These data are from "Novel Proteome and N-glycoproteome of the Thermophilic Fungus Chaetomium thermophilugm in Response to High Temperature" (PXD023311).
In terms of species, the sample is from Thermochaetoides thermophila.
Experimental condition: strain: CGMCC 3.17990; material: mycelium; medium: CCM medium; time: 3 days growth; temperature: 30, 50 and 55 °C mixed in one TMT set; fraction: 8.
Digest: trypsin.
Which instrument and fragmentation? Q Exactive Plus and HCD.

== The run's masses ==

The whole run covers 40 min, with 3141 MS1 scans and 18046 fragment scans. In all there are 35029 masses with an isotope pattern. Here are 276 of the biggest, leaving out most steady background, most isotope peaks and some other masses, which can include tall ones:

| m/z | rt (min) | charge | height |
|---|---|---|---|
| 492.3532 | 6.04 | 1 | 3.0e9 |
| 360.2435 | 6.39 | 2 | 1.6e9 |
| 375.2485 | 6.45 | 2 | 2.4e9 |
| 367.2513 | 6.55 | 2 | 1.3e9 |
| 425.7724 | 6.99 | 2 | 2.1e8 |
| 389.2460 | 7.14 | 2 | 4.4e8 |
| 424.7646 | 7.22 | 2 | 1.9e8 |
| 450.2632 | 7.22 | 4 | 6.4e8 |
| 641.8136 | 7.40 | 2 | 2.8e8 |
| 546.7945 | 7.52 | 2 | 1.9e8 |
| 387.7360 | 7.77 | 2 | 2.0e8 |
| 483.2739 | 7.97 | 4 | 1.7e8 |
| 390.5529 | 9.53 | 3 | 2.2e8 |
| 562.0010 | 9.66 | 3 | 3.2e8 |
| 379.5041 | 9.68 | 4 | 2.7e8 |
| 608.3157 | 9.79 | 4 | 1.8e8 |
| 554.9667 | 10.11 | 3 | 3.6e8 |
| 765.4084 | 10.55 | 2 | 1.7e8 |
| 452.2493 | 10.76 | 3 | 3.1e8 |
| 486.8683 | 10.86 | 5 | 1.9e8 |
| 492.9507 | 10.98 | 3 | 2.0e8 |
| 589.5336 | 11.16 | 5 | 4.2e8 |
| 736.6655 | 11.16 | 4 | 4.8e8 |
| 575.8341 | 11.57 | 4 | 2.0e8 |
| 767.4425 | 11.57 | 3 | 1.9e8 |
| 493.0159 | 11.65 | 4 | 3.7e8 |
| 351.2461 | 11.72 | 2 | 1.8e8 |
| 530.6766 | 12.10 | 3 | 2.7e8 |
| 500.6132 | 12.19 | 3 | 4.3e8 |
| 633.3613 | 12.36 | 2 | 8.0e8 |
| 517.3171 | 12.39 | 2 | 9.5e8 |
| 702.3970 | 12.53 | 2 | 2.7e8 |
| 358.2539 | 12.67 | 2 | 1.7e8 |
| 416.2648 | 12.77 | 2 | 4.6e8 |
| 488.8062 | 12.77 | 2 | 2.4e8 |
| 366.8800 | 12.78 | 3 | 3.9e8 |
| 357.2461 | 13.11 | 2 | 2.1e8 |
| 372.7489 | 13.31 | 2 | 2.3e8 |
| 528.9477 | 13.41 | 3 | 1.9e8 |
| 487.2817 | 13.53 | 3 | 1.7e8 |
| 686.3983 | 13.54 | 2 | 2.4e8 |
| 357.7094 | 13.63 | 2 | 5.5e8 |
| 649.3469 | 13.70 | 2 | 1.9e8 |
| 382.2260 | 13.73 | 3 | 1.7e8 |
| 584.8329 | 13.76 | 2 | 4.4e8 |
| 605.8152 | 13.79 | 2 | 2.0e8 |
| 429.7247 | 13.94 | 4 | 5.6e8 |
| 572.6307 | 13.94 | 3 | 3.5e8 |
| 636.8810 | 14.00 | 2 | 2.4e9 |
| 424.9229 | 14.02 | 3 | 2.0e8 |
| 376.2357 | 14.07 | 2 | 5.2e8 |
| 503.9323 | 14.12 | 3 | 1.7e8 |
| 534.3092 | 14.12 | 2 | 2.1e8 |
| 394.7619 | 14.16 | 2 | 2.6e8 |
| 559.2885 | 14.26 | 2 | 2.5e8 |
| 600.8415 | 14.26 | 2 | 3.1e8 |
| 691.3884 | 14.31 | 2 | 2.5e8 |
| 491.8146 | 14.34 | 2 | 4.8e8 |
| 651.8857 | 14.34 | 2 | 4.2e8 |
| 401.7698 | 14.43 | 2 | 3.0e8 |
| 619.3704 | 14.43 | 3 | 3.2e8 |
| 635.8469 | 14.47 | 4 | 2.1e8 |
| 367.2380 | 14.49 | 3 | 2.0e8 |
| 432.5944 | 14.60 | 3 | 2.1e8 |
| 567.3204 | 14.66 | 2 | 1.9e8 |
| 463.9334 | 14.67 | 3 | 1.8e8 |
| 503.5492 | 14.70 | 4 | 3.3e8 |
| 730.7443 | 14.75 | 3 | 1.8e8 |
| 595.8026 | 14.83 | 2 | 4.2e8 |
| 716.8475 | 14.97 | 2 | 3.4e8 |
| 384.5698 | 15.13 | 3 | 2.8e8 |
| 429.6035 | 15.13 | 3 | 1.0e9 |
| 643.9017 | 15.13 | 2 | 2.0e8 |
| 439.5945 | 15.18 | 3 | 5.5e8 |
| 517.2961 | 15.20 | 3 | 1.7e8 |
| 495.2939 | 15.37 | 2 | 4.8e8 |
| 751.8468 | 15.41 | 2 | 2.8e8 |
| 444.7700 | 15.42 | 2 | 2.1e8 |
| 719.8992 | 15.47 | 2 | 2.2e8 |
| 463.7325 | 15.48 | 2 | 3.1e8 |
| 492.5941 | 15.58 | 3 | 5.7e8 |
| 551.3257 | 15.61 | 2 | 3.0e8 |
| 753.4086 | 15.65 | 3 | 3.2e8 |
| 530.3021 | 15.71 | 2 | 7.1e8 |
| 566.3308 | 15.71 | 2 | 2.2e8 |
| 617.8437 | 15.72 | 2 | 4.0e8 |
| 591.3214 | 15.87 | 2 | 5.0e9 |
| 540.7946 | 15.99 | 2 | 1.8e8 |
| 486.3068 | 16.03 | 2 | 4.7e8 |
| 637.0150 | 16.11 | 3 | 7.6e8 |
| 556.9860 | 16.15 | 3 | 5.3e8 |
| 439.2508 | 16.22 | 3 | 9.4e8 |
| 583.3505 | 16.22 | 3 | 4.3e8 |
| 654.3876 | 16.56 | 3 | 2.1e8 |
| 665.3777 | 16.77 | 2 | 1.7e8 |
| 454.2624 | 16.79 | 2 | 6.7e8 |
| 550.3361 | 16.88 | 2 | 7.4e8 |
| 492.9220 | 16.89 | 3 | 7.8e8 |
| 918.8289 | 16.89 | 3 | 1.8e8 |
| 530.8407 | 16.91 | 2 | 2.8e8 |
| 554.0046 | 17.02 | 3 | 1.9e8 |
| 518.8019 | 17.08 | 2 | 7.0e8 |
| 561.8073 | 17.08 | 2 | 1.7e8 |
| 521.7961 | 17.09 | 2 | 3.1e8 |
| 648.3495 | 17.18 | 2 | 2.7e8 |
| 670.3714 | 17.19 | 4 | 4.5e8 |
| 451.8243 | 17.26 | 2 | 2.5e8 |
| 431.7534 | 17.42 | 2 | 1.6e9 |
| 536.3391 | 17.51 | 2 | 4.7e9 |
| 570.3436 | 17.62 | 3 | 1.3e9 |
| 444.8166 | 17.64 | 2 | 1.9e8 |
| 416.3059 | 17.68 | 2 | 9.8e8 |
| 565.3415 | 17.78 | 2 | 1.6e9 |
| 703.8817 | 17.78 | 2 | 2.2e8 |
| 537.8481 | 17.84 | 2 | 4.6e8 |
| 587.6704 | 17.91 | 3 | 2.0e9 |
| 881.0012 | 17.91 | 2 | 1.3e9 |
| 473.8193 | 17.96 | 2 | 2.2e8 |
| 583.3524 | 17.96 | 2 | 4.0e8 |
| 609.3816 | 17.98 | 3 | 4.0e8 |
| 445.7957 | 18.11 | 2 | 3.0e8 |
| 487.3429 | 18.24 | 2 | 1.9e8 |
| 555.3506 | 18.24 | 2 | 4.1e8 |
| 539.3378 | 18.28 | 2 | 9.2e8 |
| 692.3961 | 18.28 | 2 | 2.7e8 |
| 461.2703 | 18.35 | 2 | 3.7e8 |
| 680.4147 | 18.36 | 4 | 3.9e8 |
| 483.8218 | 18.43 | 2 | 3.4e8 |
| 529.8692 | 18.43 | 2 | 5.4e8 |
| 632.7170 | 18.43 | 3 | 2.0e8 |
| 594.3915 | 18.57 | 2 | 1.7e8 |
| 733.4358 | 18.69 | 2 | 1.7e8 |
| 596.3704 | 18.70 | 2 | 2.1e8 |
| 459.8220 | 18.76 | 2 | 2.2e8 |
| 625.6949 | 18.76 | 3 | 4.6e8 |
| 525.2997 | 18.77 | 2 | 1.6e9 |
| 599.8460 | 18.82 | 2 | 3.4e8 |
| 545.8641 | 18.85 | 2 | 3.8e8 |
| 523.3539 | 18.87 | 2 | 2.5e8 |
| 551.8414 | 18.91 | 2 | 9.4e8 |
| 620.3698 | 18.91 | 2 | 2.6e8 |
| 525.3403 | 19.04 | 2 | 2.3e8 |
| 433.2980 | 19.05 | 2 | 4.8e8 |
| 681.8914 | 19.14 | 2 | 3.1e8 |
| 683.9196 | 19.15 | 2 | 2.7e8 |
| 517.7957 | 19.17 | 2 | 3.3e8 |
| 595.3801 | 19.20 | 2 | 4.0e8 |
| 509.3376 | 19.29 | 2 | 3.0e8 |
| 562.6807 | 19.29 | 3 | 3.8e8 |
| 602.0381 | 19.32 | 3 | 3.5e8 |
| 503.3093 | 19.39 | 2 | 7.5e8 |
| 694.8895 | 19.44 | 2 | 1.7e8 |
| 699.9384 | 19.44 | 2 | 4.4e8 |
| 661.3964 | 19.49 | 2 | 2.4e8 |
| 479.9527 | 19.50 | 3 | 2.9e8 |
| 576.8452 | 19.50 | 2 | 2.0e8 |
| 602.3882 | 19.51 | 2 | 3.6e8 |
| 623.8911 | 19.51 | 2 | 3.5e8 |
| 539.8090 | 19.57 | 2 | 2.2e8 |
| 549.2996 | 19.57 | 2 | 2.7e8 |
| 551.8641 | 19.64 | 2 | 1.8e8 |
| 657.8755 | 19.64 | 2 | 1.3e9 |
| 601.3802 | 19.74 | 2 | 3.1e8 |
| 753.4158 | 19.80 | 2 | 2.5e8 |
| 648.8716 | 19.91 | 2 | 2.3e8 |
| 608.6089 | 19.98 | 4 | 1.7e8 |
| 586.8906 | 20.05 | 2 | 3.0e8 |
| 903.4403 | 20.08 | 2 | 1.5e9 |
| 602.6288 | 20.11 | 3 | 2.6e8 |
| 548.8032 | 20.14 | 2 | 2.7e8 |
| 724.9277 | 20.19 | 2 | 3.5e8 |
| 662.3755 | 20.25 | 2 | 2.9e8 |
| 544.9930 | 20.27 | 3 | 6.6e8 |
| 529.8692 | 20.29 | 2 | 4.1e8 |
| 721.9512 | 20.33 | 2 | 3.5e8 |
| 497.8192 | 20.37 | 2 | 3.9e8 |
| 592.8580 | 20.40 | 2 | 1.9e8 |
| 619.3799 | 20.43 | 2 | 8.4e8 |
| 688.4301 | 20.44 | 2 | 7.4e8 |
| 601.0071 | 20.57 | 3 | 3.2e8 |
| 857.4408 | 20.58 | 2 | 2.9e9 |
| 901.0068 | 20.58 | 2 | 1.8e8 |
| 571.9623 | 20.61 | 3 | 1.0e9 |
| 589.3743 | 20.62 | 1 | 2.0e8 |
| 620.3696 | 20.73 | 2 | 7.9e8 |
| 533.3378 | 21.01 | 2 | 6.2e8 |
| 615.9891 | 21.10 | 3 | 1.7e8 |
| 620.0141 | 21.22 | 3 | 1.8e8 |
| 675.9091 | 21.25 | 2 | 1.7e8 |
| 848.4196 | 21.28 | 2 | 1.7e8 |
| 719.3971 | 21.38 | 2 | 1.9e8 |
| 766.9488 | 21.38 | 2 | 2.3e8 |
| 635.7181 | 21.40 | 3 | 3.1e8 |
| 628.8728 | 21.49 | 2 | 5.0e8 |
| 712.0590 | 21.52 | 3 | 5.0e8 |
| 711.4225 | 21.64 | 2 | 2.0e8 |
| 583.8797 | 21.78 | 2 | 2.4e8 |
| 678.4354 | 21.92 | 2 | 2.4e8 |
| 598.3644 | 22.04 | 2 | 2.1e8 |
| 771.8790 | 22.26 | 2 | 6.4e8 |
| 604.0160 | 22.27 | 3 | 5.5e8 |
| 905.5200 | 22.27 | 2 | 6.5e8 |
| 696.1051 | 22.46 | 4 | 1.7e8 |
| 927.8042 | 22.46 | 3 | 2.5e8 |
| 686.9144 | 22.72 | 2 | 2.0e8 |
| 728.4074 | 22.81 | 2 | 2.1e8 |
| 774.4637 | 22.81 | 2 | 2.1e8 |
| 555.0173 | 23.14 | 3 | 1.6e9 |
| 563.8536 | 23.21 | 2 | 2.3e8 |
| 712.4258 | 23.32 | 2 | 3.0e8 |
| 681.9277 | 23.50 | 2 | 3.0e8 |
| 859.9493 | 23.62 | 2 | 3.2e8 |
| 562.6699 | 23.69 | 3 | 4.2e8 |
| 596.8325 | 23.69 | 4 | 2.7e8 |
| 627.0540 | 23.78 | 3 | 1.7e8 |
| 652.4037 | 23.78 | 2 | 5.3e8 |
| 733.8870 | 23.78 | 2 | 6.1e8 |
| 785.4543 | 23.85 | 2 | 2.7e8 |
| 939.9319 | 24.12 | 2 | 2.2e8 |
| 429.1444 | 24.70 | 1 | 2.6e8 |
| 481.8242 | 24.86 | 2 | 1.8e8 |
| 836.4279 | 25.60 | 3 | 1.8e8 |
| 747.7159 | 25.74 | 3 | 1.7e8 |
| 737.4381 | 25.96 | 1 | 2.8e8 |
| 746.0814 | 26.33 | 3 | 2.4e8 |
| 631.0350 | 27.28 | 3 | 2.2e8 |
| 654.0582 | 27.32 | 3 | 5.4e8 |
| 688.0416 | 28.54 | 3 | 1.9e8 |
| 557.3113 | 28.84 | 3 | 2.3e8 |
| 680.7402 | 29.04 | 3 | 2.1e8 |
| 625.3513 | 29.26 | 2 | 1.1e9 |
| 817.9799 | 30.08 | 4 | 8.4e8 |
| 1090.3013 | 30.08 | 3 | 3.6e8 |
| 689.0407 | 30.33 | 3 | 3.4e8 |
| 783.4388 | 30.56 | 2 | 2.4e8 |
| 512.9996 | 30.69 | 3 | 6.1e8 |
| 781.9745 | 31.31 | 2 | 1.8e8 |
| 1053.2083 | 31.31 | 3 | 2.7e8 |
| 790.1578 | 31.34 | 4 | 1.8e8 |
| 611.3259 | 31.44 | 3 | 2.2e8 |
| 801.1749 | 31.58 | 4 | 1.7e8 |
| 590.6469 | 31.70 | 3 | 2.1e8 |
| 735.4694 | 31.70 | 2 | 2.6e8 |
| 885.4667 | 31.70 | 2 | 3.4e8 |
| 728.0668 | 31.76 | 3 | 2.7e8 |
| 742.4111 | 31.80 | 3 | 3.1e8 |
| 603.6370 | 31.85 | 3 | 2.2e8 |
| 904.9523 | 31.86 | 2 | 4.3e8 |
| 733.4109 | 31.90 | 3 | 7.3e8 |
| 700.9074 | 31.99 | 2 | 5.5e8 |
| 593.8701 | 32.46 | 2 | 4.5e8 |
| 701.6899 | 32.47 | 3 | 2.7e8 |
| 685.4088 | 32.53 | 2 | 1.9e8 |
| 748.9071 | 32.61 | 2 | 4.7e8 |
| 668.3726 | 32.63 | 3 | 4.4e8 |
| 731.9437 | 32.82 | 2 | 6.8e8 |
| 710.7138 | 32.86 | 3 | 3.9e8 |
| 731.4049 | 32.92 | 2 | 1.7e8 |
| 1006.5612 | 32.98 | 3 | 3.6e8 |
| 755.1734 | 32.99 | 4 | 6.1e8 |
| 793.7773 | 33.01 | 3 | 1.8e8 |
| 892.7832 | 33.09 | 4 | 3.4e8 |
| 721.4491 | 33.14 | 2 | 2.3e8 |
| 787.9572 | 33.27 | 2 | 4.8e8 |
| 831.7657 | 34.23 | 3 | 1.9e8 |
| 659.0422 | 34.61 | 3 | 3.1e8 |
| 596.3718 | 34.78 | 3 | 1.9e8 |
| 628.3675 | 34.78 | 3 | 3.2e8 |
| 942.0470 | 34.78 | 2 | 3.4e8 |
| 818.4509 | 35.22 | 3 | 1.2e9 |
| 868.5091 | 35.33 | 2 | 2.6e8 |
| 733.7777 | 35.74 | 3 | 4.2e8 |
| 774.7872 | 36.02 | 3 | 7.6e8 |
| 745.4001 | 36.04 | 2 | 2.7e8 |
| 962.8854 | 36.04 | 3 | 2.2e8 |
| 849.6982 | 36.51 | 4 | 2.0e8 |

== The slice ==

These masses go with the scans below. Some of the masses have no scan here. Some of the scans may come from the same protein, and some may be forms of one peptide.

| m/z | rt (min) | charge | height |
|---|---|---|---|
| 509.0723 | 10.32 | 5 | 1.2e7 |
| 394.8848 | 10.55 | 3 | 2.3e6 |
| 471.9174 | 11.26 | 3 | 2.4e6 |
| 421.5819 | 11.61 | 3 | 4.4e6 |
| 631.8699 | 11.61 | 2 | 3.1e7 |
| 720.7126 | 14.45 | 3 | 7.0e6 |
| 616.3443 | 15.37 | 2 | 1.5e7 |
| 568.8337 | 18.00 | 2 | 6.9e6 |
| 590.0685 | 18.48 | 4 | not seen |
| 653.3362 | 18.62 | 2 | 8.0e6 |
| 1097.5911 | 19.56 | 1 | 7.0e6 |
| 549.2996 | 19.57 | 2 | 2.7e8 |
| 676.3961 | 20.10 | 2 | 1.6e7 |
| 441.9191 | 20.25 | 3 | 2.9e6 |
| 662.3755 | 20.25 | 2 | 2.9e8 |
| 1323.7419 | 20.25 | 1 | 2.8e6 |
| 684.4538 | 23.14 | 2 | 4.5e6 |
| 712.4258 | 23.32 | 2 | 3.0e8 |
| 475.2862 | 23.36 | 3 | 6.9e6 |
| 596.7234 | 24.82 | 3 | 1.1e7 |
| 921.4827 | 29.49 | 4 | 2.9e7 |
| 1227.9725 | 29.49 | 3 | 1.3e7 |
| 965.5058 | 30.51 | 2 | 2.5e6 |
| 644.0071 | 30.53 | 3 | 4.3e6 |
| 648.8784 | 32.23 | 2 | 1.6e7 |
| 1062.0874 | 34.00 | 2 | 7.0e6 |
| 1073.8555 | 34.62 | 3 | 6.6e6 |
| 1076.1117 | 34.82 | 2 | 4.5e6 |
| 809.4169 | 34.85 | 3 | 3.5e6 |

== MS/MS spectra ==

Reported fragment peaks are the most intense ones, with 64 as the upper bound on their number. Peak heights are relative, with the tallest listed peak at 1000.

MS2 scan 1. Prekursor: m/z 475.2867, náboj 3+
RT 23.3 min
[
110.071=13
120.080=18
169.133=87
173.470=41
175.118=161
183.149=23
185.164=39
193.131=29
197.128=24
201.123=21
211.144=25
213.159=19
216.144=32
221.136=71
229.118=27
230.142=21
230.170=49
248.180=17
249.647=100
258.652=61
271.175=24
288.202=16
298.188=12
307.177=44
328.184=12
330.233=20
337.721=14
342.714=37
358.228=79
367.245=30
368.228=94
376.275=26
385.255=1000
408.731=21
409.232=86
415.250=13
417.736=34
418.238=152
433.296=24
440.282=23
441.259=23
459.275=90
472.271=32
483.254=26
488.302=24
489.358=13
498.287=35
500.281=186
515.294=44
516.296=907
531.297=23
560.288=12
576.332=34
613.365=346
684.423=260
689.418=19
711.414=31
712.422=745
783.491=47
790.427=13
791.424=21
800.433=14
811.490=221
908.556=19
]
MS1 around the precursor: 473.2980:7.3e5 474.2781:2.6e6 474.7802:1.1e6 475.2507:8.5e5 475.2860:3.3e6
Proposed sequence: [TMT6plex]-QTGPVVLDPLR
Est. probability: 99%
Next best: nothing close
Fragment annotation:
ion	m/z
int. PV-CO	169.133
y1	175.118
int. PL-CO	183.149
int. VL-CO	185.164
y3(2+)	193.131
int. PV	197.128
int. LD-CO	201.123
int. PL	211.144
int. VL	213.159
int. LD	229.118
whole tag	230.170
y2-NH3	271.175
y2	288.202
int. VLD	328.184
a1	330.233
b1	358.228
y3-H2O	367.245
y3-NH3	368.228
y3	385.255
b2	459.275
y4-NH3	483.254
a3	488.302
b3-H2O	498.287
y4	500.281
b3	516.296
y5	613.365
a5	684.423
b5	712.422
a6	783.491
b6	811.490
y8	908.556

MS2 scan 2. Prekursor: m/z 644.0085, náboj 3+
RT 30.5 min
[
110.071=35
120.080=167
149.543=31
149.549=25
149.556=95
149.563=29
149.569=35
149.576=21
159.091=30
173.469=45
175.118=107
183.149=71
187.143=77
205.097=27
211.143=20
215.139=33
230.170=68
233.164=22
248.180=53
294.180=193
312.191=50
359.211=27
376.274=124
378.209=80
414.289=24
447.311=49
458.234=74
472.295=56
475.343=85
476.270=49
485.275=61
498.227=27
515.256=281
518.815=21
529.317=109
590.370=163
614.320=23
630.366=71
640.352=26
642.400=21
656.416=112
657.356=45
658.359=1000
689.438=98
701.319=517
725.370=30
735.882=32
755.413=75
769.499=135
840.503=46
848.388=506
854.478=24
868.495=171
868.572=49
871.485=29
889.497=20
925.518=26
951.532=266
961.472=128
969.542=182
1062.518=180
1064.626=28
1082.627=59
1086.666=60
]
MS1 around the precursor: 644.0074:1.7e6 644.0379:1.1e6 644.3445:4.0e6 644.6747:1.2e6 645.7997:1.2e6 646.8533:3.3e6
Proposed sequence: [TMT6plex]-ELGEPITLFGEGPADR
Est. probability: 99%
Next best: nothing close
Fragment annotation:
ion	m/z
imm. F	120.080
y1	175.118
int. PI-CO	183.149
int. IT-CO	187.143
int. FG	205.097
int. PI	211.143
int. IT	215.139
whole tag	230.170
int. PIT-H2O	294.180
int. PIT	312.191
b1	359.211
y4	458.234
b2	472.295
y5-NH3	498.227
y5	515.256
b3	529.317
a4	630.366
b4-H2O	640.352
b4	658.359
y7	701.319
b5	755.413
a6	840.503
y8	848.388
b6	868.495
b7-H2O	951.532
y9	961.472
b7	969.542
y10	1062.518
b8	1082.627

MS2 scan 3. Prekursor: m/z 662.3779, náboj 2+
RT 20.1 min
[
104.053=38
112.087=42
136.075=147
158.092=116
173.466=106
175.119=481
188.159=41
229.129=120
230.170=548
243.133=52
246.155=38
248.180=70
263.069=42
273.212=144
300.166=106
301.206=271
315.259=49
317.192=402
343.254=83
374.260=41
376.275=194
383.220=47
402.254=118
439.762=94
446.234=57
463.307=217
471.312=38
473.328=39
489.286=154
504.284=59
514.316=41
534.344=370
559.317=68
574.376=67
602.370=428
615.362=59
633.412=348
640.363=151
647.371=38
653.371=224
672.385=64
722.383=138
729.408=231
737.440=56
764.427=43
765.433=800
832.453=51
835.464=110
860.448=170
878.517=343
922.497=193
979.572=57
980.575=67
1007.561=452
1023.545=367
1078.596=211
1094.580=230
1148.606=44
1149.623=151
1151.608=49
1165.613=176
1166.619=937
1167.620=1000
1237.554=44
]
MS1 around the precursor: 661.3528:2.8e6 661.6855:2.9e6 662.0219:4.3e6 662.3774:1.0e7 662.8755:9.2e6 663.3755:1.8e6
Proposed sequence: [TMT6plex]-ATSLYLEAAR
Est. probability: 99%
Next best: nothing close
Fragment annotation:
ion	m/z
imm. R-NH3	112.087
imm. Y	136.075
y1-NH3	158.092
y1	175.119
y2-NH3	229.129
whole tag	230.170
int. LE	243.133
y2	246.155
a1	273.212
y3-NH3	300.166
b1	301.206
y3	317.192
a2	374.260
b2	402.254
y4	446.234
b3	489.286
y5	559.317
a4	574.376
b4	602.370
precursor-H2O(2+)	653.371
y6	722.383
a5	737.440
b5	765.433
y7	835.464
b6	878.517
y8	922.497
b7	1007.561
y9	1023.545
b8	1078.596
b9	1149.623
Probable co-eluting peptide: [TMT6plex]-IGNTGGMM[Oxidation]DNIVASK[TMT6plex], charge 3, m/z 661.35; its peaks: y1 376.275, y2 463.307, b3 514.316, y3 534.344, b4 615.362, y4 633.412, b5 672.385, b6 729.408, b7 860.448

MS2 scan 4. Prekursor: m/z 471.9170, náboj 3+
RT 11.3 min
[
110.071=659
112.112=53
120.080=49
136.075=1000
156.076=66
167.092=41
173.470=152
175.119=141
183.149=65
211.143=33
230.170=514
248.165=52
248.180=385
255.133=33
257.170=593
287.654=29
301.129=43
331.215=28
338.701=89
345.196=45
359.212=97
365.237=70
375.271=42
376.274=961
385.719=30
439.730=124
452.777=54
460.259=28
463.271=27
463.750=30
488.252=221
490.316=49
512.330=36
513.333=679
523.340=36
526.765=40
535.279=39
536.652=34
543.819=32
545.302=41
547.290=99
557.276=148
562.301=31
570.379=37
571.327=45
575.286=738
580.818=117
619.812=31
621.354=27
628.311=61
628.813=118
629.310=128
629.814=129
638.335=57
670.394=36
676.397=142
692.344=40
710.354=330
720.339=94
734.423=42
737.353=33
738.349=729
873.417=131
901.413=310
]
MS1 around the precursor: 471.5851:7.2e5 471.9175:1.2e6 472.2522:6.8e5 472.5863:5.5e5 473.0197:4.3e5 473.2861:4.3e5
Proposed sequence: [TMT6plex]-EESYYHK[TMT6plex]
Est. probability: 99%
Next best: nothing close
Fragment annotation:
ion	m/z
imm. H	110.071
imm. Y	136.075
whole tag	230.170
y2(2+)	257.170
int. YH	301.129
a1	331.215
y3(2+)	338.701
b1	359.212
y1	376.274
a2	460.259
y5(2+)	463.750
b2	488.252
y2	513.333
a3	547.290
b3-H2O	557.276
b3	575.286
y3	676.397
a4	710.354
b4-H2O	720.339
b4	738.349
a5	873.417
b5	901.413

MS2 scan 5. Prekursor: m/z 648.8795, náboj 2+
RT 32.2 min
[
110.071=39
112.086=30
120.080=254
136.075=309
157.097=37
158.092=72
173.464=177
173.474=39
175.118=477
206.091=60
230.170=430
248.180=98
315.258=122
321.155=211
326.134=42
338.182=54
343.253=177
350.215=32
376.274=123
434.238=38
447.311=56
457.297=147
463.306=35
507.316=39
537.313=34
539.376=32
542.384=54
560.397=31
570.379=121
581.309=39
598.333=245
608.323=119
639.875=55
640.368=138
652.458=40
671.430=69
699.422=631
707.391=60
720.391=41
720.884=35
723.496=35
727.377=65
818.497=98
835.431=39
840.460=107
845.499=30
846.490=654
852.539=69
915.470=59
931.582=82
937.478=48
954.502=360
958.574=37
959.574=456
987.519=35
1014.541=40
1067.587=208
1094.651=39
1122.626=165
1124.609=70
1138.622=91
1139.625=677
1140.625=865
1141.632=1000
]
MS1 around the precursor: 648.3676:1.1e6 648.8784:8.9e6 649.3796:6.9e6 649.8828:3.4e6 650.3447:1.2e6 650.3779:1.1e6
Proposed sequence: [TMT6plex]-LNLEFLYR
Est. probability: 99%
Next best: nothing close
Fragment annotation:
ion	m/z
imm. R-NH3	112.086
imm. F	120.080
imm. Y	136.075
y1-NH3	158.092
y1	175.118
whole tag	230.170
a1	315.258
y2-NH3	321.155
y2	338.182
b1	343.253
y3-NH3	434.238
b2	457.297
a3	542.384
b3	570.379
y4-NH3	581.309
y4	598.333
precursor-H2O(2+)	639.875
precursor-NH3(2+)	640.368
a4	671.430
b4	699.422
y5	727.377
a5	818.497
y6	840.460
b5	846.490
a6	931.582
y7-NH3	937.478
y7	954.502
b6	959.574

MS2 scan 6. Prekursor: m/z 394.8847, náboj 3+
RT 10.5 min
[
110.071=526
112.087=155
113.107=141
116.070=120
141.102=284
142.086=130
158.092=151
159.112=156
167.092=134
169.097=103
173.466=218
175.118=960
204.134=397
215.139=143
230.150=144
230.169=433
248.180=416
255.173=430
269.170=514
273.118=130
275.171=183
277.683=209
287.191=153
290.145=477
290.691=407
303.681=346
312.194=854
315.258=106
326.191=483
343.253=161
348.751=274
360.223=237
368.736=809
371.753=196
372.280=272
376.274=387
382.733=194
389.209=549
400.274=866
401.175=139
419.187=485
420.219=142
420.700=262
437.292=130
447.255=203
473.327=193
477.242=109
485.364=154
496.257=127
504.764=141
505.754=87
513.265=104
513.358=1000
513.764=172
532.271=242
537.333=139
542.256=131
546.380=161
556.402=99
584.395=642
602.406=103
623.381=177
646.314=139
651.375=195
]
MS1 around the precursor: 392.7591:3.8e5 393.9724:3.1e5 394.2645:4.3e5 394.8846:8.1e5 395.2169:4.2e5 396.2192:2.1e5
Proposed sequence: [TMT6plex]-LH[Carbamidomethyl]NLEDR
Est. probability: 90%
Next best: nothing close
Fragment annotation:
ion	m/z
imm. H	110.071
imm. R-NH3	112.087
y1-NH3	158.092
y1	175.118
whole tag	230.169
b2(2+)	269.170
y2-NH3	273.118
y2	290.145
a1	315.258
b3(2+)	326.191
b1	343.253
b4(2+)	382.733
precursor-NH3(3+)	389.209
y3-H2O	401.175
y3	419.187
y6(2+)	420.700
b5(2+)	447.255
b6-NH3(2+)	496.257
b6(2+)	504.764
y4	532.271
b2	537.333
a3	623.381
y5	646.314
b3	651.375

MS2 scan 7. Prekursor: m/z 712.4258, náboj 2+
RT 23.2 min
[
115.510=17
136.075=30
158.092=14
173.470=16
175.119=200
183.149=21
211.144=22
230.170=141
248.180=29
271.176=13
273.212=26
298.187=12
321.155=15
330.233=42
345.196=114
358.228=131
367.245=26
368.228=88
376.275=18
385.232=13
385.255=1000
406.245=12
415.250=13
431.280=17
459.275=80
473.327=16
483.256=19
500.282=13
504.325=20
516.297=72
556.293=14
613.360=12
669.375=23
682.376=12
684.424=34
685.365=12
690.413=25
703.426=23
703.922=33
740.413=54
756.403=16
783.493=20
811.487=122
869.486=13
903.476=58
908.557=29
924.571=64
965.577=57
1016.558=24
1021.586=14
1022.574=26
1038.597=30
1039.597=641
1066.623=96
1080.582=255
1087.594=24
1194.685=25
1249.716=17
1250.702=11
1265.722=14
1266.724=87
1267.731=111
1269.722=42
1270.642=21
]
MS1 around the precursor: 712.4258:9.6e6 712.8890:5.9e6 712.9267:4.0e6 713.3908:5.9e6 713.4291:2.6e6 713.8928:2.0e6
The same neutral mass as scan 1, at another charge and at about the same time. Recurring here: that scan's b1, b2, b3, b6, y1, y3, y4 and y8.
Proposed sequence: [TMT6plex]-QTGPVVLDPLR
Est. probability: 99%
Next best: nothing close
Fragment annotation:
ion	m/z
y1-NH3	158.092
y1	175.119
int. PL-CO	183.149
int. PL	211.144
whole tag	230.170
y2-NH3	271.176
a1	330.233
b1	358.228
y3-H2O	367.245
y3-NH3	368.228
y3	385.255
a2	431.280
b2	459.275
y4-NH3	483.256
y4	500.282
b3	516.297
precursor-H2O(2+)	703.426
precursor-H2O(2+) M+1	703.922
a6	783.493
b6	811.487
y8	908.557
b7	924.571
y9	965.577
b8-H2O	1021.586
b8-NH3	1022.574
b8	1039.597
y10	1066.623
Probable co-eluting peptide: [TMT6plex]-DPNLAYIAYR, charge 2, m/z 712.89; its peaks: b3 556.293, b4 669.375, y5 685.365, b5 740.413, y6 756.403, y7 869.486, b6 903.476, b7 1016.558, y9 1080.582, b8 1087.594

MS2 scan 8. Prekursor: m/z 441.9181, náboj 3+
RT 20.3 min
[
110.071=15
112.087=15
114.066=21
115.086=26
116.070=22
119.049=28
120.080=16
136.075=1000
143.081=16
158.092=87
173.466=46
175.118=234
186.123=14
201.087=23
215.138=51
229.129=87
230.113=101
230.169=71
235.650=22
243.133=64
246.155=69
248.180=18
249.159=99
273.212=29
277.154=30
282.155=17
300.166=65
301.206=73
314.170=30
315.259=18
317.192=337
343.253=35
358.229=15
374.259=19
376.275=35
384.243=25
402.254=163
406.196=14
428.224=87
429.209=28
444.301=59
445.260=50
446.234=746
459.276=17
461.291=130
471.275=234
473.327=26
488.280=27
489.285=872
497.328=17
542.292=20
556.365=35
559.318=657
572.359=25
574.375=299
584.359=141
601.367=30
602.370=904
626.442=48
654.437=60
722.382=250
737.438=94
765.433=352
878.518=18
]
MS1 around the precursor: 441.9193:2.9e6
Same neutral mass as scan 3, at another charge and at about the same time. The peaks in common include that scan's b5, b6, y1, y2, y3, y4, y5 and y6.
Proposed sequence: [TMT6plex]-ATSLYLEAAR
Est. probability: 99%
Next best: nothing close
Fragment annotation:
ion	m/z
imm. R-NH3	112.087
int. AA-CO	115.086
imm. Y	136.075
int. AA	143.081
y1-NH3	158.092
y1	175.118
int. EA	201.087
int. LE-CO	215.138
y2-NH3	229.129
whole tag	230.169
int. LE	243.133
y2	246.155
int. LY-CO	249.159
a1	273.212
int. LY	277.154
y3-NH3	300.166
b1	301.206
int. LEA	314.170
y3	317.192
a2	374.259
b2-H2O	384.243
b2	402.254
int. YLE	406.196
y4-H2O	428.224
y4-NH3	429.209
y4	446.234
a3	461.291
b3-H2O	471.275
b3	489.285
y5-NH3	542.292
y5	559.318
a4	574.375
b4-H2O	584.359
b4	602.370
y6	722.382
a5	737.438
b5	765.433
b6	878.518

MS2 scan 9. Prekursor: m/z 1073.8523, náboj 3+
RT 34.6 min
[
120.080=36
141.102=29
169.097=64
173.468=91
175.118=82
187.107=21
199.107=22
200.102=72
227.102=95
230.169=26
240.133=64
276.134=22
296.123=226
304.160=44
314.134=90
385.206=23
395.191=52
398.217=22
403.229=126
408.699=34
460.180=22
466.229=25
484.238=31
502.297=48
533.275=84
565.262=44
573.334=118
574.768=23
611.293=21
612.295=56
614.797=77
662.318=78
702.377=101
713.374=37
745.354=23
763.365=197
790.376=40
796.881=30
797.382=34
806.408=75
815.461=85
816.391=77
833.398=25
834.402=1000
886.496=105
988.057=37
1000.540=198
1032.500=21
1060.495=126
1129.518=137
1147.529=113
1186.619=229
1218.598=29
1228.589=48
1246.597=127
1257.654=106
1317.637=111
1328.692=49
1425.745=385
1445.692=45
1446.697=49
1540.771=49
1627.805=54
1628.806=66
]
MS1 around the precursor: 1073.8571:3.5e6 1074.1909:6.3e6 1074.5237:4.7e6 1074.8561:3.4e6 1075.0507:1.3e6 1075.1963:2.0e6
Proposed sequence: [TMT6plex]-TSDETAPESVAQFSDPAAWNALEAVVER
Est. probability: 99%
Next best: nothing close
Fragment annotation:
ion	m/z
imm. F	120.080
int. AP-CO	141.102
int. AP	169.097
y1	175.118
int. SV	187.107
int. PE-CO	199.107
int. AQ	200.102
int. PE	227.102
whole tag	230.169
int. PAA	240.133
int. QF	276.134
int. PES-H2O	296.123
y2	304.160
int. PES	314.134
int. ALEA	385.206
y3	403.229
int. PESVA	484.238
y4	502.297
b3	533.275
y5	573.334
int. PAAWNA	611.293
int. PESVAQ	612.295
b4	662.318
y6	702.377
y13(2+)	713.374
b5-H2O	745.354
b5	763.365
a6	806.408
y7	815.461
b6-H2O	816.391
b6	834.402
y8	886.496
y9	1000.540
a8	1032.500
b8	1060.495
b9-H2O	1129.518
b9	1147.529
y10	1186.619
a10	1218.598
b10-H2O	1228.589
b10	1246.597
y11	1257.654
b11	1317.637
y12	1328.692
y13	1425.745
b12	1445.692
b12 M+1	1446.697
y14	1540.771
y15	1627.805
y15 M+1	1628.806

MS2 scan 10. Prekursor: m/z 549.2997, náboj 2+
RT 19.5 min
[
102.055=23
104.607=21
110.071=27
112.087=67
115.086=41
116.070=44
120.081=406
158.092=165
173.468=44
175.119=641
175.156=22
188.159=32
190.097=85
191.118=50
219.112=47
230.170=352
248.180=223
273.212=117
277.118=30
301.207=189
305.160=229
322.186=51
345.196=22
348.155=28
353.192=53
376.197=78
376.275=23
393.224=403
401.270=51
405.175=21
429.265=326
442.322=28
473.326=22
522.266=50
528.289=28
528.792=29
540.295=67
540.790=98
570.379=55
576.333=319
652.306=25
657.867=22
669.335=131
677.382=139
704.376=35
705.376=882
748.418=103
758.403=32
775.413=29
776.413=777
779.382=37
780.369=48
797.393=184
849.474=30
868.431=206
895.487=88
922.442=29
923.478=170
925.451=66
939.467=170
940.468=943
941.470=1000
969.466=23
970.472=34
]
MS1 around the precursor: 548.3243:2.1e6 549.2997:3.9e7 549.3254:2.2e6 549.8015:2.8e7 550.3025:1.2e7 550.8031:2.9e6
Proposed sequence: [TMT6plex]-AQFEAFR
Est. probability: 99%
Next best: nothing close
Fragment annotation:
ion	m/z
imm. E	102.055
imm. R-NH3	112.087
imm. F	120.081
y1-NH3	158.092
y1	175.119
int. AF-CO	191.118
int. AF	219.112
whole tag	230.170
a1	273.212
int. FE	277.118
b1	301.207
y2-NH3	305.160
y2	322.186
int. FEA	348.155
y3-NH3	376.197
y3	393.224
a2	401.270
int. QFE	405.175
b2	429.265
y4	522.266
precursor-H2O(2+)	540.295
precursor-NH3(2+)	540.790
b3	576.333
y5-NH3	652.306
y5	669.335
a4	677.382
b4	705.376
a5	748.418
b5-H2O	758.403
b5	776.413
y6-H2O	779.382
y6-NH3	780.369
y6	797.393
a6	895.487
b6	923.478

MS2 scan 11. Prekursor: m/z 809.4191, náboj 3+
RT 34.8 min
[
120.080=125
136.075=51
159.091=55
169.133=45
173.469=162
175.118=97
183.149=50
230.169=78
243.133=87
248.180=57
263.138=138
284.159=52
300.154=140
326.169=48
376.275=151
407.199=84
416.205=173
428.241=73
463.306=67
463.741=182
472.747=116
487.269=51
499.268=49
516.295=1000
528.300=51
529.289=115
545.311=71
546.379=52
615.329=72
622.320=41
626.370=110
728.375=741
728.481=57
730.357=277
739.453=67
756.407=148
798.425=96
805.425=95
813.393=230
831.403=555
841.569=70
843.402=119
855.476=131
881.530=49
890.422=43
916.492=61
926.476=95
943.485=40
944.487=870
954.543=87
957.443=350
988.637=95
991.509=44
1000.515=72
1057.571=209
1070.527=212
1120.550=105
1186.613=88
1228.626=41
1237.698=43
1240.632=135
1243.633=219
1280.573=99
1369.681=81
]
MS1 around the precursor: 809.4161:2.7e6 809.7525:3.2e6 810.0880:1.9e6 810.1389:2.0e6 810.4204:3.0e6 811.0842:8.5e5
Proposed sequence: [TMT6plex]-QEGADTLIEGLLNDPDPMLR
Est. probability: 99%
Next best: nothing close
Fragment annotation:
ion	m/z
y1	175.118
whole tag	230.169
int. IE	243.133
int. IEG	300.154
b2	487.269
y4-NH3	499.268
y4	516.295
b4	615.329
y6	728.375
b5	730.357
y14(2+)	798.425
b6-H2O	813.393
b6	831.403
y7	843.402
a7	916.492
b7-H2O	926.476
b7	944.487
y8	957.443
b8	1057.571
y9	1070.527
b9	1186.613
y11	1240.632
b10	1243.633
y12	1369.681

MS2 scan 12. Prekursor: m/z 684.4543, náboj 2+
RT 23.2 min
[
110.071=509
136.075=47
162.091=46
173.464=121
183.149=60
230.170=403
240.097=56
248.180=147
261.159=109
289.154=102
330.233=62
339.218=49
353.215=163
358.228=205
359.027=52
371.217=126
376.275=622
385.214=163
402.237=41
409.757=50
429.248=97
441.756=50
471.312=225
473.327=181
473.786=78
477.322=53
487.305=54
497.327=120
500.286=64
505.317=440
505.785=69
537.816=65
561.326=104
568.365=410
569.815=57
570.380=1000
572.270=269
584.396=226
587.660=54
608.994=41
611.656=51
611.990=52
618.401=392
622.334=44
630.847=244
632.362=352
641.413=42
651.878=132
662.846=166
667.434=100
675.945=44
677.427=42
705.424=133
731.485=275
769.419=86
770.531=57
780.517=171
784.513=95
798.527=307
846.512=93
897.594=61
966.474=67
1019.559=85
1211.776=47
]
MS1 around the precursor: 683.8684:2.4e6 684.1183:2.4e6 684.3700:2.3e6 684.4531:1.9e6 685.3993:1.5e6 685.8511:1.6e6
Proposed sequence: [TMT6plex]-QLITIPPK[TMT6plex]
Est. probability: 99%
Next best: nothing close
Fragment annotation:
ion	m/z
whole tag	230.170
a1	330.233
b1	358.228
y1	376.275
b2	471.312
y2	473.327
y7-NH3(2+)	497.327
y3	570.380
b3	584.396
b4-H2O	667.434
precursor-NH3(2+)	675.945
a5	770.531
b5-H2O	780.517
y5	784.513
b5	798.527
y6	897.594

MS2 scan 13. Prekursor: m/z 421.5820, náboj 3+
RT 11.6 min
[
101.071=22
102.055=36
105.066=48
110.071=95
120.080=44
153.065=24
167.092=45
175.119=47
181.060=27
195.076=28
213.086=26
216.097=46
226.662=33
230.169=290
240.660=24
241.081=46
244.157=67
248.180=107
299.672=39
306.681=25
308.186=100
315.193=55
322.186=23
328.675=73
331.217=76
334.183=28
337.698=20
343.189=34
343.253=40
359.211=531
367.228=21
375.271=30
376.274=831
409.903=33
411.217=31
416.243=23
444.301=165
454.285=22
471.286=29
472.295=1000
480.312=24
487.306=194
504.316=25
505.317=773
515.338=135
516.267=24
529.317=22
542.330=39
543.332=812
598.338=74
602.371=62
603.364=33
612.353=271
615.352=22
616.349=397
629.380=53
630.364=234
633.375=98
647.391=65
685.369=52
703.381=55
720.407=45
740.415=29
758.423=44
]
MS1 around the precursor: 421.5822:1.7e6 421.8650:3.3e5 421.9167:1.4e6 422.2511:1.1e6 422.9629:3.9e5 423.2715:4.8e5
Proposed sequence: [TMT6plex]-ELASQEK[TMT6plex]
Est. probability: 99%
Next best: nothing close
Fragment annotation:
ion	m/z
imm. Q	101.071
imm. E	102.055
int. SQ	216.097
whole tag	230.169
y2-H2O(2+)	244.157
y3-H2O(2+)	308.186
a1	331.217
b1	359.211
y1	376.274
a2	444.301
b2-H2O	454.285
b2	472.295
y2-H2O	487.306
y2	505.317
a3	515.338
b3	543.332
a4	602.371
b4-H2O	612.353
y3-NH3	616.349
b4	630.364
y3	633.375
y4-NH3	703.381
y4	720.407
b5-H2O	740.415
b5	758.423

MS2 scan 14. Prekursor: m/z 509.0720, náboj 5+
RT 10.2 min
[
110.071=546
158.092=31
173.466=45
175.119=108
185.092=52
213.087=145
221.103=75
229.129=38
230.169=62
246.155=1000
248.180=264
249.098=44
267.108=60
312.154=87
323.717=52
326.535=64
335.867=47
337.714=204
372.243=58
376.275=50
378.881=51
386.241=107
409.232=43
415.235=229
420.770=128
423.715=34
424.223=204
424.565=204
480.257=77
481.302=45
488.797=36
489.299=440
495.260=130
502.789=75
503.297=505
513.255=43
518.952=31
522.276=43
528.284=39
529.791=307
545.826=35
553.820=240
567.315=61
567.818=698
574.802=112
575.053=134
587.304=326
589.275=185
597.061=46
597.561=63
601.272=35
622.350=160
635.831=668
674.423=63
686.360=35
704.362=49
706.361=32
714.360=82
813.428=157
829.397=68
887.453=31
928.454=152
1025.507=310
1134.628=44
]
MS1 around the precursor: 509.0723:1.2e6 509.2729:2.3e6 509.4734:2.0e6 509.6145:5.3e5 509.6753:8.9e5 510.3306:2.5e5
Proposed sequence: unassigned

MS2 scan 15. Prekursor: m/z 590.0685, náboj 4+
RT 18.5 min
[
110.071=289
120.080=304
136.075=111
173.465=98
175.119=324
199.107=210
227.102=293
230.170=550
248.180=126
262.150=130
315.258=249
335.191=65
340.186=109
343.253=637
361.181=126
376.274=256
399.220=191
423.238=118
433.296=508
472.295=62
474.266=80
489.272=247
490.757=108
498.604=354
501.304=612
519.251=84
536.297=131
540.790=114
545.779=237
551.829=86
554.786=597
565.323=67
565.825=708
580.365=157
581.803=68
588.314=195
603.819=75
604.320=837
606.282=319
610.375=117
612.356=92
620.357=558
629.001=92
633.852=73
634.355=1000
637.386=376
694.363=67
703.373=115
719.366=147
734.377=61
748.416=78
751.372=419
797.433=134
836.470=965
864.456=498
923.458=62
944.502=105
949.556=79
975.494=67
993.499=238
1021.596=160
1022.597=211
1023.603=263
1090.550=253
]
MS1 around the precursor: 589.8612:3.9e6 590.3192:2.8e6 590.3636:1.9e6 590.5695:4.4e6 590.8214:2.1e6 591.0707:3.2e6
Proposed sequence: [TMT6plex]-LEGK[TMT6plex]N[Deamidated]EHPELYNIADR
Est. probability: 98%
Next best: nothing close
Fragment annotation:
ion	m/z
imm. H	110.071
imm. Y	136.075
y1	175.119
int. PE-CO	199.107
int. PE	227.102
whole tag	230.170
a1	315.258
int. PEL	340.186
b1	343.253
y3	361.181
b7(3+)	423.238
b2	472.295
y4	474.266
b9(3+)	498.604
b5(2+)	501.304
b10(3+)	536.297
y9(2+)	545.779
b6(2+)	565.825
y5	588.314
b7(2+)	634.355
y6	751.372
y7	864.456
y8-H2O	975.494
y8	993.499
y9	1090.550

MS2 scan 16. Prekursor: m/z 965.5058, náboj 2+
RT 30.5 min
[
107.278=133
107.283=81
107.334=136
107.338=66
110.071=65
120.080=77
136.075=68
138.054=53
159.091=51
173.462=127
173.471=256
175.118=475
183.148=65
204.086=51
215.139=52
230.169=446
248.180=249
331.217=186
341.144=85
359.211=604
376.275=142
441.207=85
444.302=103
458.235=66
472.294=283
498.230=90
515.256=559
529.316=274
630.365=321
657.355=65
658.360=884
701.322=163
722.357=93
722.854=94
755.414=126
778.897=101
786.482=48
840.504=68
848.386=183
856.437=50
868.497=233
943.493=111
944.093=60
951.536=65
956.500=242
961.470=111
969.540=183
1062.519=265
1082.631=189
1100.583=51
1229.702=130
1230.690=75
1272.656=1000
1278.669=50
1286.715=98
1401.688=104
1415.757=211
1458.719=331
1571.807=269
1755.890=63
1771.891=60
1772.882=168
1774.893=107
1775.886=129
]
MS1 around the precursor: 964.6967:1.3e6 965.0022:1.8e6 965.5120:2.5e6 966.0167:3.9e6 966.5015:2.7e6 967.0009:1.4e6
The same neutral mass as scan 2, in a different charge state and at about the same time. Recurring here: that scan's b8, y1, y4, y5, y7, y8, y9 and y10.
Proposed sequence: [TMT6plex]-ELGEPITLFGEGPADR
Est. probability: 99%
Next best: nothing close
Fragment annotation:
ion	m/z
imm. F	120.080
y1	175.118
int. IT	215.139
whole tag	230.169
a1	331.217
int. GEGP	341.144
b1	359.211
y4-NH3	441.207
a2	444.302
y4	458.235
b2	472.294
y5-NH3	498.230
y5	515.256
b3	529.316
a4	630.365
b4	658.360
y7	701.322
b5	755.414
a6	840.504
y8	848.386
b6	868.497
b7-H2O	951.536
precursor-H2O(2+)	956.500
y9	961.470
b7	969.540
y10	1062.519
b8	1082.631
b9	1229.702
y12	1272.656
b10	1286.715
y13	1401.688
b11	1415.757
y14	1458.719
y15	1571.807
b15	1755.890

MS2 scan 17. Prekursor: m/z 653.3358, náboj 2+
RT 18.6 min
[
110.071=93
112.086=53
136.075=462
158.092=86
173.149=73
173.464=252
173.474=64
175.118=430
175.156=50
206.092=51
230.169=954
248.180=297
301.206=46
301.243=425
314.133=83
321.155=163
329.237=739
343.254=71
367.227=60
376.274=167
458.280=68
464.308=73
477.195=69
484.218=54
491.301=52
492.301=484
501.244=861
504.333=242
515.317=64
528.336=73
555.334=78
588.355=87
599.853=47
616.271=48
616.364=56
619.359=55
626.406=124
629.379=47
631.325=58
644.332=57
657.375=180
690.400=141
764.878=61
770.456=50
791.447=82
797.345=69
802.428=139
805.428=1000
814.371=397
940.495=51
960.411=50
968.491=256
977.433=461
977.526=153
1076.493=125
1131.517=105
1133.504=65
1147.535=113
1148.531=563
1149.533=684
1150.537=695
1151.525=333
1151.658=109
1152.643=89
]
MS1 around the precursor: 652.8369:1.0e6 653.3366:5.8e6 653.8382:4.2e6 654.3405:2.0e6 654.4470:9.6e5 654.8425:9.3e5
Proposed sequence: [TMT6plex]-VYPTDYYR
Est. probability: 99%
Next best: nothing close
Fragment annotation:
ion	m/z
imm. R-NH3	112.086
imm. Y	136.075
y1-NH3	158.092
y1	175.118
whole tag	230.169
a1	301.243
int. PTD	314.133
y2-NH3	321.155
b1	329.237
a2	464.308
int. YPTD	477.195
y3-NH3	484.218
b2	492.301
y3	501.244
y4	616.271
precursor-H2O(2+)	644.332
b4	690.400
y6-NH3	797.345
b5	805.428
y6	814.371
a6	940.495
y7-NH3	960.411
b6	968.491
y7	977.433
Probable co-eluting peptide: [TMT6plex]-VWTADGAK[TMT6plex], charge 2, m/z 653.38; its peaks: y1 376.274, y3 504.333, b2 515.317, b3 616.364, y4 619.359, y6 791.447, b5 802.428, y7 977.526

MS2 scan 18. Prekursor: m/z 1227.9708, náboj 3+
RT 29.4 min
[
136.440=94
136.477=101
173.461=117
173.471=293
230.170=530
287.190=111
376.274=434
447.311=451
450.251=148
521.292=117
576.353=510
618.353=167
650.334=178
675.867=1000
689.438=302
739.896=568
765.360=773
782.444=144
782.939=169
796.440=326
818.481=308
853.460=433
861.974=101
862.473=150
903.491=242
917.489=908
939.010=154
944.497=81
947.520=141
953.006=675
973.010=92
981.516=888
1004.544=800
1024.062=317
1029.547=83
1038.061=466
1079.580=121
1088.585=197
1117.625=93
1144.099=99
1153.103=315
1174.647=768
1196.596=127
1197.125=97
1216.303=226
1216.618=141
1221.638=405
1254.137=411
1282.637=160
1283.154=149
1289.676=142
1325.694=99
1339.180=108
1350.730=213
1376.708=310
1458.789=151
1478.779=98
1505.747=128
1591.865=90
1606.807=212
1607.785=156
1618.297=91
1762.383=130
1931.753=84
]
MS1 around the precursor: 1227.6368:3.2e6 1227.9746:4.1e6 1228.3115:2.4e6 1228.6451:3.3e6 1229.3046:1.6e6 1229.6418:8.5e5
Proposed sequence: [TMT6plex]-GYAEDLK[TMT6plex]DQINQAGITESDGLGEEIEAK[TMT6plex] with an M+1 precursor
Est. probability: 99%
Next best: nothing close
Fragment annotation:
ion	m/z
whole tag	230.170
b1	287.190
y1	376.274
y2	447.311
b2	450.251
b3	521.292
y3	576.353
b7(2+)	618.353
b4	650.334
b8(2+)	675.867
y4	689.438
b9(2+)	739.896
b5	765.360
b10(2+)	796.440
y5	818.481
b11(2+)	853.460
b12(2+)	917.489
b13-NH3(2+)	944.497
y6	947.520
b13(2+)	953.006
b14-NH3(2+)	973.010
b14(2+)	981.516
y7	1004.544
b15-NH3(2+)	1029.547
b15(2+)	1038.061
b16-H2O(2+)	1079.580
b16(2+)	1088.585
y8	1117.625
b17-H2O(2+)	1144.099
b17(2+)	1153.103
y9	1174.647
precursor-H2O(3+)	1221.638
b19(2+)	1254.137
b20(2+)	1282.637
y10	1289.676
b21(2+)	1339.180
b8	1350.730
y11	1376.708
y23(2+)	1458.789
b9	1478.779
y12	1505.747
b10	1591.865
y13	1606.807

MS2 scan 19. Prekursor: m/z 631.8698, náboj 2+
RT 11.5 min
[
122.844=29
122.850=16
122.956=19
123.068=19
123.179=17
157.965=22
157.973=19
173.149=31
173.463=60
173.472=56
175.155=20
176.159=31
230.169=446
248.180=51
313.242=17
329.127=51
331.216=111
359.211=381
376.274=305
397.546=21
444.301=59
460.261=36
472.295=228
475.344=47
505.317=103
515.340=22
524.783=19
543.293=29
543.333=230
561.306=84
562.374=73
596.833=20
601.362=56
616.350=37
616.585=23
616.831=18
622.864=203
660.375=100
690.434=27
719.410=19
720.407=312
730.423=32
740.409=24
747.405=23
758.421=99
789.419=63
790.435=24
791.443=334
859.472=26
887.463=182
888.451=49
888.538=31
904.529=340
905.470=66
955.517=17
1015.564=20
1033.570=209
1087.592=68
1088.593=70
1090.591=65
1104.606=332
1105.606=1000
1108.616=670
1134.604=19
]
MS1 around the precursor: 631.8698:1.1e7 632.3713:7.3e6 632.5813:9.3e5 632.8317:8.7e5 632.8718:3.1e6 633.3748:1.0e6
The same neutral mass as scan 13, in a different charge state and at about the same time. Shared peaks include scan 13's b1, b2, b3, b5, y1, y2 and y4.
Proposed sequence: [TMT6plex]-ELASQEK[TMT6plex]
Est. probability: 95%
Next best: nothing close
Fragment annotation:
ion	m/z
whole tag	230.169
a1	331.216
b1	359.211
y1	376.274
a2	444.301
b2	472.295
y2	505.317
a3	515.340
b3	543.333
y3-NH3	616.350
precursor-H2O(2+)	622.864
y4	720.407
a5	730.423
b5-H2O	740.409
b5	758.421
y5	791.443
a6	859.472
b6	887.463
y6	904.529

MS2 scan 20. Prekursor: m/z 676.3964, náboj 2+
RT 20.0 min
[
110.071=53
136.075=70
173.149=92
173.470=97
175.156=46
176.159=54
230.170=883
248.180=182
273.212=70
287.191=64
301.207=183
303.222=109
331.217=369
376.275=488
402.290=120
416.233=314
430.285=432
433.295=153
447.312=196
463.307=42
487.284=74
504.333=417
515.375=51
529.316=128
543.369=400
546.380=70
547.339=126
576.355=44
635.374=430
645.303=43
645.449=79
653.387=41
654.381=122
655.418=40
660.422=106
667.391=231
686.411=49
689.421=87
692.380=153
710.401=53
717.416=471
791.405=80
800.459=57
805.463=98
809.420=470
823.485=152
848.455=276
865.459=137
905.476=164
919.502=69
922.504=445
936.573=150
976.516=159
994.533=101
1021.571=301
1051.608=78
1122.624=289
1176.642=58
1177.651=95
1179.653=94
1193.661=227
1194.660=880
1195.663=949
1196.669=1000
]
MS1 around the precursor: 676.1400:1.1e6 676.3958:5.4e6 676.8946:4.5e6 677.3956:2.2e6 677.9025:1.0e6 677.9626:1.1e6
Proposed sequence: [TMT6plex]-ADIYLNGK[TMT6plex]
Est. probability: 90%
Next best: nothing close
Fragment annotation:
ion	m/z
imm. Y	136.075
whole tag	230.170
a1	273.212
b1	301.207
y1	376.275
b2	416.233
y2	433.295
b3	529.316
y3	547.339
y4	660.422
precursor-H2O(2+)	667.391
b4	692.380
b5	805.463
y5	823.485
b6	919.502
y6	936.573

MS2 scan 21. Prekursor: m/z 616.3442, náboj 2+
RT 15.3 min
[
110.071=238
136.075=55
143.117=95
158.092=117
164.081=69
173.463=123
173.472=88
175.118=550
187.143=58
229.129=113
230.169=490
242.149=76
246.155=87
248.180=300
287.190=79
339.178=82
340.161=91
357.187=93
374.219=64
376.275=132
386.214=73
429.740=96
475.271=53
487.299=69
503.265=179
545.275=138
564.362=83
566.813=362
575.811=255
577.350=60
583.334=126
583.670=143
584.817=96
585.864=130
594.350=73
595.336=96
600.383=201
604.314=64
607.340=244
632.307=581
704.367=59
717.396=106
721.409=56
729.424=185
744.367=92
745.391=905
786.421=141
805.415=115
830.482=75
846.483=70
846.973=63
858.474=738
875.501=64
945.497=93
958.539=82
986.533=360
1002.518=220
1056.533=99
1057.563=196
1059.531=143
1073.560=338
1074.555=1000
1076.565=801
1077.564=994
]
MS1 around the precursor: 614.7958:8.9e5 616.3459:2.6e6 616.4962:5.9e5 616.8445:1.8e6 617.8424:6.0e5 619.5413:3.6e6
Proposed sequence: [TMT6plex]-GSEELLQAR
Est. probability: 99%
Next best: nothing close
Fragment annotation:
ion	m/z
y1-NH3	158.092
y1	175.118
y2-NH3	229.129
whole tag	230.169
y2	246.155
b1	287.190
y3-NH3	357.187
b2	374.219
y7(2+)	429.740
a3	475.271
y4	487.299
b3	503.265
y5	600.383
a4	604.314
precursor-H2O(2+)	607.340
b4	632.307
a5	717.396
y6	729.424
b5	745.391
a6	830.482
b6	858.474
y8	945.497
a7	958.539
b7	986.533
b8	1057.563

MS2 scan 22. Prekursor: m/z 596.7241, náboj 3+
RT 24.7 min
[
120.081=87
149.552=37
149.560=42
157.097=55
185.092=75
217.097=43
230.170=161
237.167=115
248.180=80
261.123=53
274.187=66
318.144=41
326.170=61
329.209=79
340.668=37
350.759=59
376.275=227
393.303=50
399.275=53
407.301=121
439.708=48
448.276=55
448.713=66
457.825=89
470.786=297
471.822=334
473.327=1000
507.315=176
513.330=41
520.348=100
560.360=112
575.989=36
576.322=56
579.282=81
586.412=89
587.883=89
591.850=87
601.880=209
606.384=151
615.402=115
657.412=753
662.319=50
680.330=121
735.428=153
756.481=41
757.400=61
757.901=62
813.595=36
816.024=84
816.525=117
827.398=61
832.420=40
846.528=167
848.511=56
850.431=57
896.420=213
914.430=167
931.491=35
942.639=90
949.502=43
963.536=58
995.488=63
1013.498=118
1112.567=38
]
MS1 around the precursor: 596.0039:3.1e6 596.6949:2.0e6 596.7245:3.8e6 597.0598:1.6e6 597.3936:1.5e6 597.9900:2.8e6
Proposed sequence: [TMT6plex]-K[TMT6plex]LLEPYLPK[TMT6plex]
Est. probability: 99%
Next best: nothing close
Fragment annotation:
ion	m/z
whole tag	230.170
y2(2+)	237.167
b2(2+)	350.759
y1	376.275
b3(2+)	407.301
b4(2+)	471.822
y2	473.327
b5(2+)	520.348
y3	586.412
b6(2+)	601.880
b3	813.595
y5	846.528
b4	942.639

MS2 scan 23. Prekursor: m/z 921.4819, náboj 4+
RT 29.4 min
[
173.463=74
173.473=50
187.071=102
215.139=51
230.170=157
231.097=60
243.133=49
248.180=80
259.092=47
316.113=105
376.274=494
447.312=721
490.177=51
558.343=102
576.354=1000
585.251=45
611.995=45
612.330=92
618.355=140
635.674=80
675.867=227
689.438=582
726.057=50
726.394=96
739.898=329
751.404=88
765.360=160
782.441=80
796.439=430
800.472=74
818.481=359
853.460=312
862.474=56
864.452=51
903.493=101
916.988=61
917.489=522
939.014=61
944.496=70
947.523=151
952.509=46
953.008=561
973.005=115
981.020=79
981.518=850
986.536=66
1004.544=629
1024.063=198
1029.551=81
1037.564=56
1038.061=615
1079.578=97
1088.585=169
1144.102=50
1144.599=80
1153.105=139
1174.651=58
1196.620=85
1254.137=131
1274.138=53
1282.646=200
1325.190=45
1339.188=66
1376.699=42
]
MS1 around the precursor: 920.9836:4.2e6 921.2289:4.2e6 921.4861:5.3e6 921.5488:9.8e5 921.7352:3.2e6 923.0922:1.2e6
Proposed sequence: [TMT6plex]-GYAEDLK[TMT6plex]DQINQAGITESDGLGEEIEAK[TMT6plex] with an M+2 precursor
Est. probability: 99%
Next best: nothing close
Fragment annotation:
ion	m/z
int. GE	187.071
int. IT	215.139
whole tag	230.170
int. TE	231.097
int. EI	243.133
int. EE	259.092
int. AED	316.113
y1	376.274
y2	447.312
y3-H2O	558.343
y3	576.354
b7(2+)	618.355
b8(2+)	675.867
y4	689.438
b9(2+)	739.898
b5	765.360
b10(2+)	796.439
y5-H2O	800.472
y5	818.481
b11(2+)	853.460
b12(2+)	917.489
b13-NH3(2+)	944.496
y6	947.523
b13(2+)	953.008
b14-NH3(2+)	973.005
b14(2+)	981.518
y7-H2O	986.536
y7	1004.544
b15-NH3(2+)	1029.551
b15(2+)	1038.061
b16-H2O(2+)	1079.578
b16(2+)	1088.585
b17-H2O(2+)	1144.102
b17-NH3(2+)	1144.599
b17(2+)	1153.105
y9	1174.651
b18(2+)	1196.620
b19(2+)	1254.137
b20-NH3(2+)	1274.138
b20(2+)	1282.646
b21(2+)	1339.188
y11	1376.699

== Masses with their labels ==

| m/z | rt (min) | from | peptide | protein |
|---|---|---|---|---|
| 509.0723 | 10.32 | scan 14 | unknown | - |
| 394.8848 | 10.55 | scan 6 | [TMT6plex]-LH[Carbamidomethyl]NLEDR | Hydrolase-like protein (G0SB94) |
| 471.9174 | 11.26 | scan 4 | [TMT6plex]-EESYYHK[TMT6plex] | Tubulin-specific chaperone A (G0SBN5) |
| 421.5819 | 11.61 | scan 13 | [TMT6plex]-ELASQEK[TMT6plex] | Tubulin-specific chaperone A (G0SBN5) |
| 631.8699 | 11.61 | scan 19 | [TMT6plex]-ELASQEK[TMT6plex] | Tubulin-specific chaperone A (G0SBN5) |
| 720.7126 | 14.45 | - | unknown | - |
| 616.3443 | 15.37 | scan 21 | [TMT6plex]-GSEELLQAR | Pre-mRNA processing factor 4 (PRP4)-like domain-containing protein (G0SBU2) |
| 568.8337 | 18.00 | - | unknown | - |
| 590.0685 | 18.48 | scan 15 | [TMT6plex]-LEGK[TMT6plex]N[Deamidated]EHPELYNIADR | Hydrolase-like protein (G0SB94) |
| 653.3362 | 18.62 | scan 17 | [TMT6plex]-VYPTDYYR | Hydrolase-like protein (G0SB94) |
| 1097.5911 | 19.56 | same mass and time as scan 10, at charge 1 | [TMT6plex]-AQFEAFR | Hydrolase-like protein (G0SB94) |
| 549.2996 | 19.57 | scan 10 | [TMT6plex]-AQFEAFR | Hydrolase-like protein (G0SB94) |
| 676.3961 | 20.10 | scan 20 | [TMT6plex]-ADIYLNGK[TMT6plex] | Hydrolase-like protein (G0SB94) |
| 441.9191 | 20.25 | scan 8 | [TMT6plex]-ATSLYLEAAR | Hydrolase-like protein (G0SB94) |
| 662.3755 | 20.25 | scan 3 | [TMT6plex]-ATSLYLEAAR | Hydrolase-like protein (G0SB94) |
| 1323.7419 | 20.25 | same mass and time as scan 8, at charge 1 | [TMT6plex]-ATSLYLEAAR | Hydrolase-like protein (G0SB94) |
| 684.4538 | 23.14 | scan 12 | [TMT6plex]-QLITIPPK[TMT6plex] | Hydrolase-like protein (G0SB94) |
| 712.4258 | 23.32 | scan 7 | [TMT6plex]-QTGPVVLDPLR | Hydrolase-like protein (G0SB94) |
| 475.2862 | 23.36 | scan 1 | [TMT6plex]-QTGPVVLDPLR | Hydrolase-like protein (G0SB94) |
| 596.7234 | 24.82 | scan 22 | [TMT6plex]-K[TMT6plex]LLEPYLPK[TMT6plex] | 26S proteasome regulatory subunit RPN2 (G0S2R3) |
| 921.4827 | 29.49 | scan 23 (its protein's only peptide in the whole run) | [TMT6plex]-GYAEDLK[TMT6plex]DQINQAGITESDGLGEEIEAK[TMT6plex] with an M+2 precursor | NUP57 (rests on one peptide) |
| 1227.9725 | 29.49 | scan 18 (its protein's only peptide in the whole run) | [TMT6plex]-GYAEDLK[TMT6plex]DQINQAGITESDGLGEEIEAK[TMT6plex] with an M+1 precursor | NUP57 (rests on one peptide) |
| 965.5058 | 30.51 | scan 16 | [TMT6plex]-ELGEPITLFGEGPADR | Pre-mRNA processing factor 4 (PRP4)-like domain-containing protein (G0SBU2) |
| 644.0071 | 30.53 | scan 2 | [TMT6plex]-ELGEPITLFGEGPADR | Pre-mRNA processing factor 4 (PRP4)-like domain-containing protein (G0SBU2) |
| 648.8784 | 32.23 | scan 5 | [TMT6plex]-LNLEFLYR | 26S proteasome regulatory subunit RPN2 (G0S2R3) |
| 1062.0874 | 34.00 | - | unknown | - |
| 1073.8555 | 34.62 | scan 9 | [TMT6plex]-TSDETAPESVAQFSDPAAWNALEAVVER | 26S proteasome regulatory subunit RPN2 (G0S2R3) |
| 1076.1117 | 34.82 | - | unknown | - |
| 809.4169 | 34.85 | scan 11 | [TMT6plex]-QEGADTLIEGLLNDPDPMLR | 26S proteasome regulatory subunit RPN2 (G0S2R3) |

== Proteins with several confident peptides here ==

- Scans 1, 3, 6, 7, 8, 10, 12, 15, 17 and 20: 8 peptides of Hydrolase-like protein (CTHT_0049390, G0SB94, Chaetomium thermophilum). These scans cover residues 132-139, 172-179, 207-217, 238-244, 267-274, 384-399, 471-480 and 616-622 of its 897 residues.
- Scans 2, 16 and 21: 2 peptides of Pre-mRNA processing factor 4 (PRP4)-like domain-containing protein (CTHT_0054790, G0SBU2, Chaetomium thermophilum). These scans cover residues 77-92 and 142-150 of its 531 residues.
- Scans 4, 13 and 19: 2 peptides of Tubulin-specific chaperone A (CTHT_0054210, G0SBN5, Chaetomium thermophilum). These scans cover residues 20-33 of its 137 residues.
- Scans 5, 9, 11 and 22: 4 peptides of 26S proteasome regulatory subunit RPN2 (CTHT_0018170, G0S2R3, Chaetomium thermophilum). These scans cover residues 168-195, 396-403, 482-490 and 623-642 of its 1680 residues.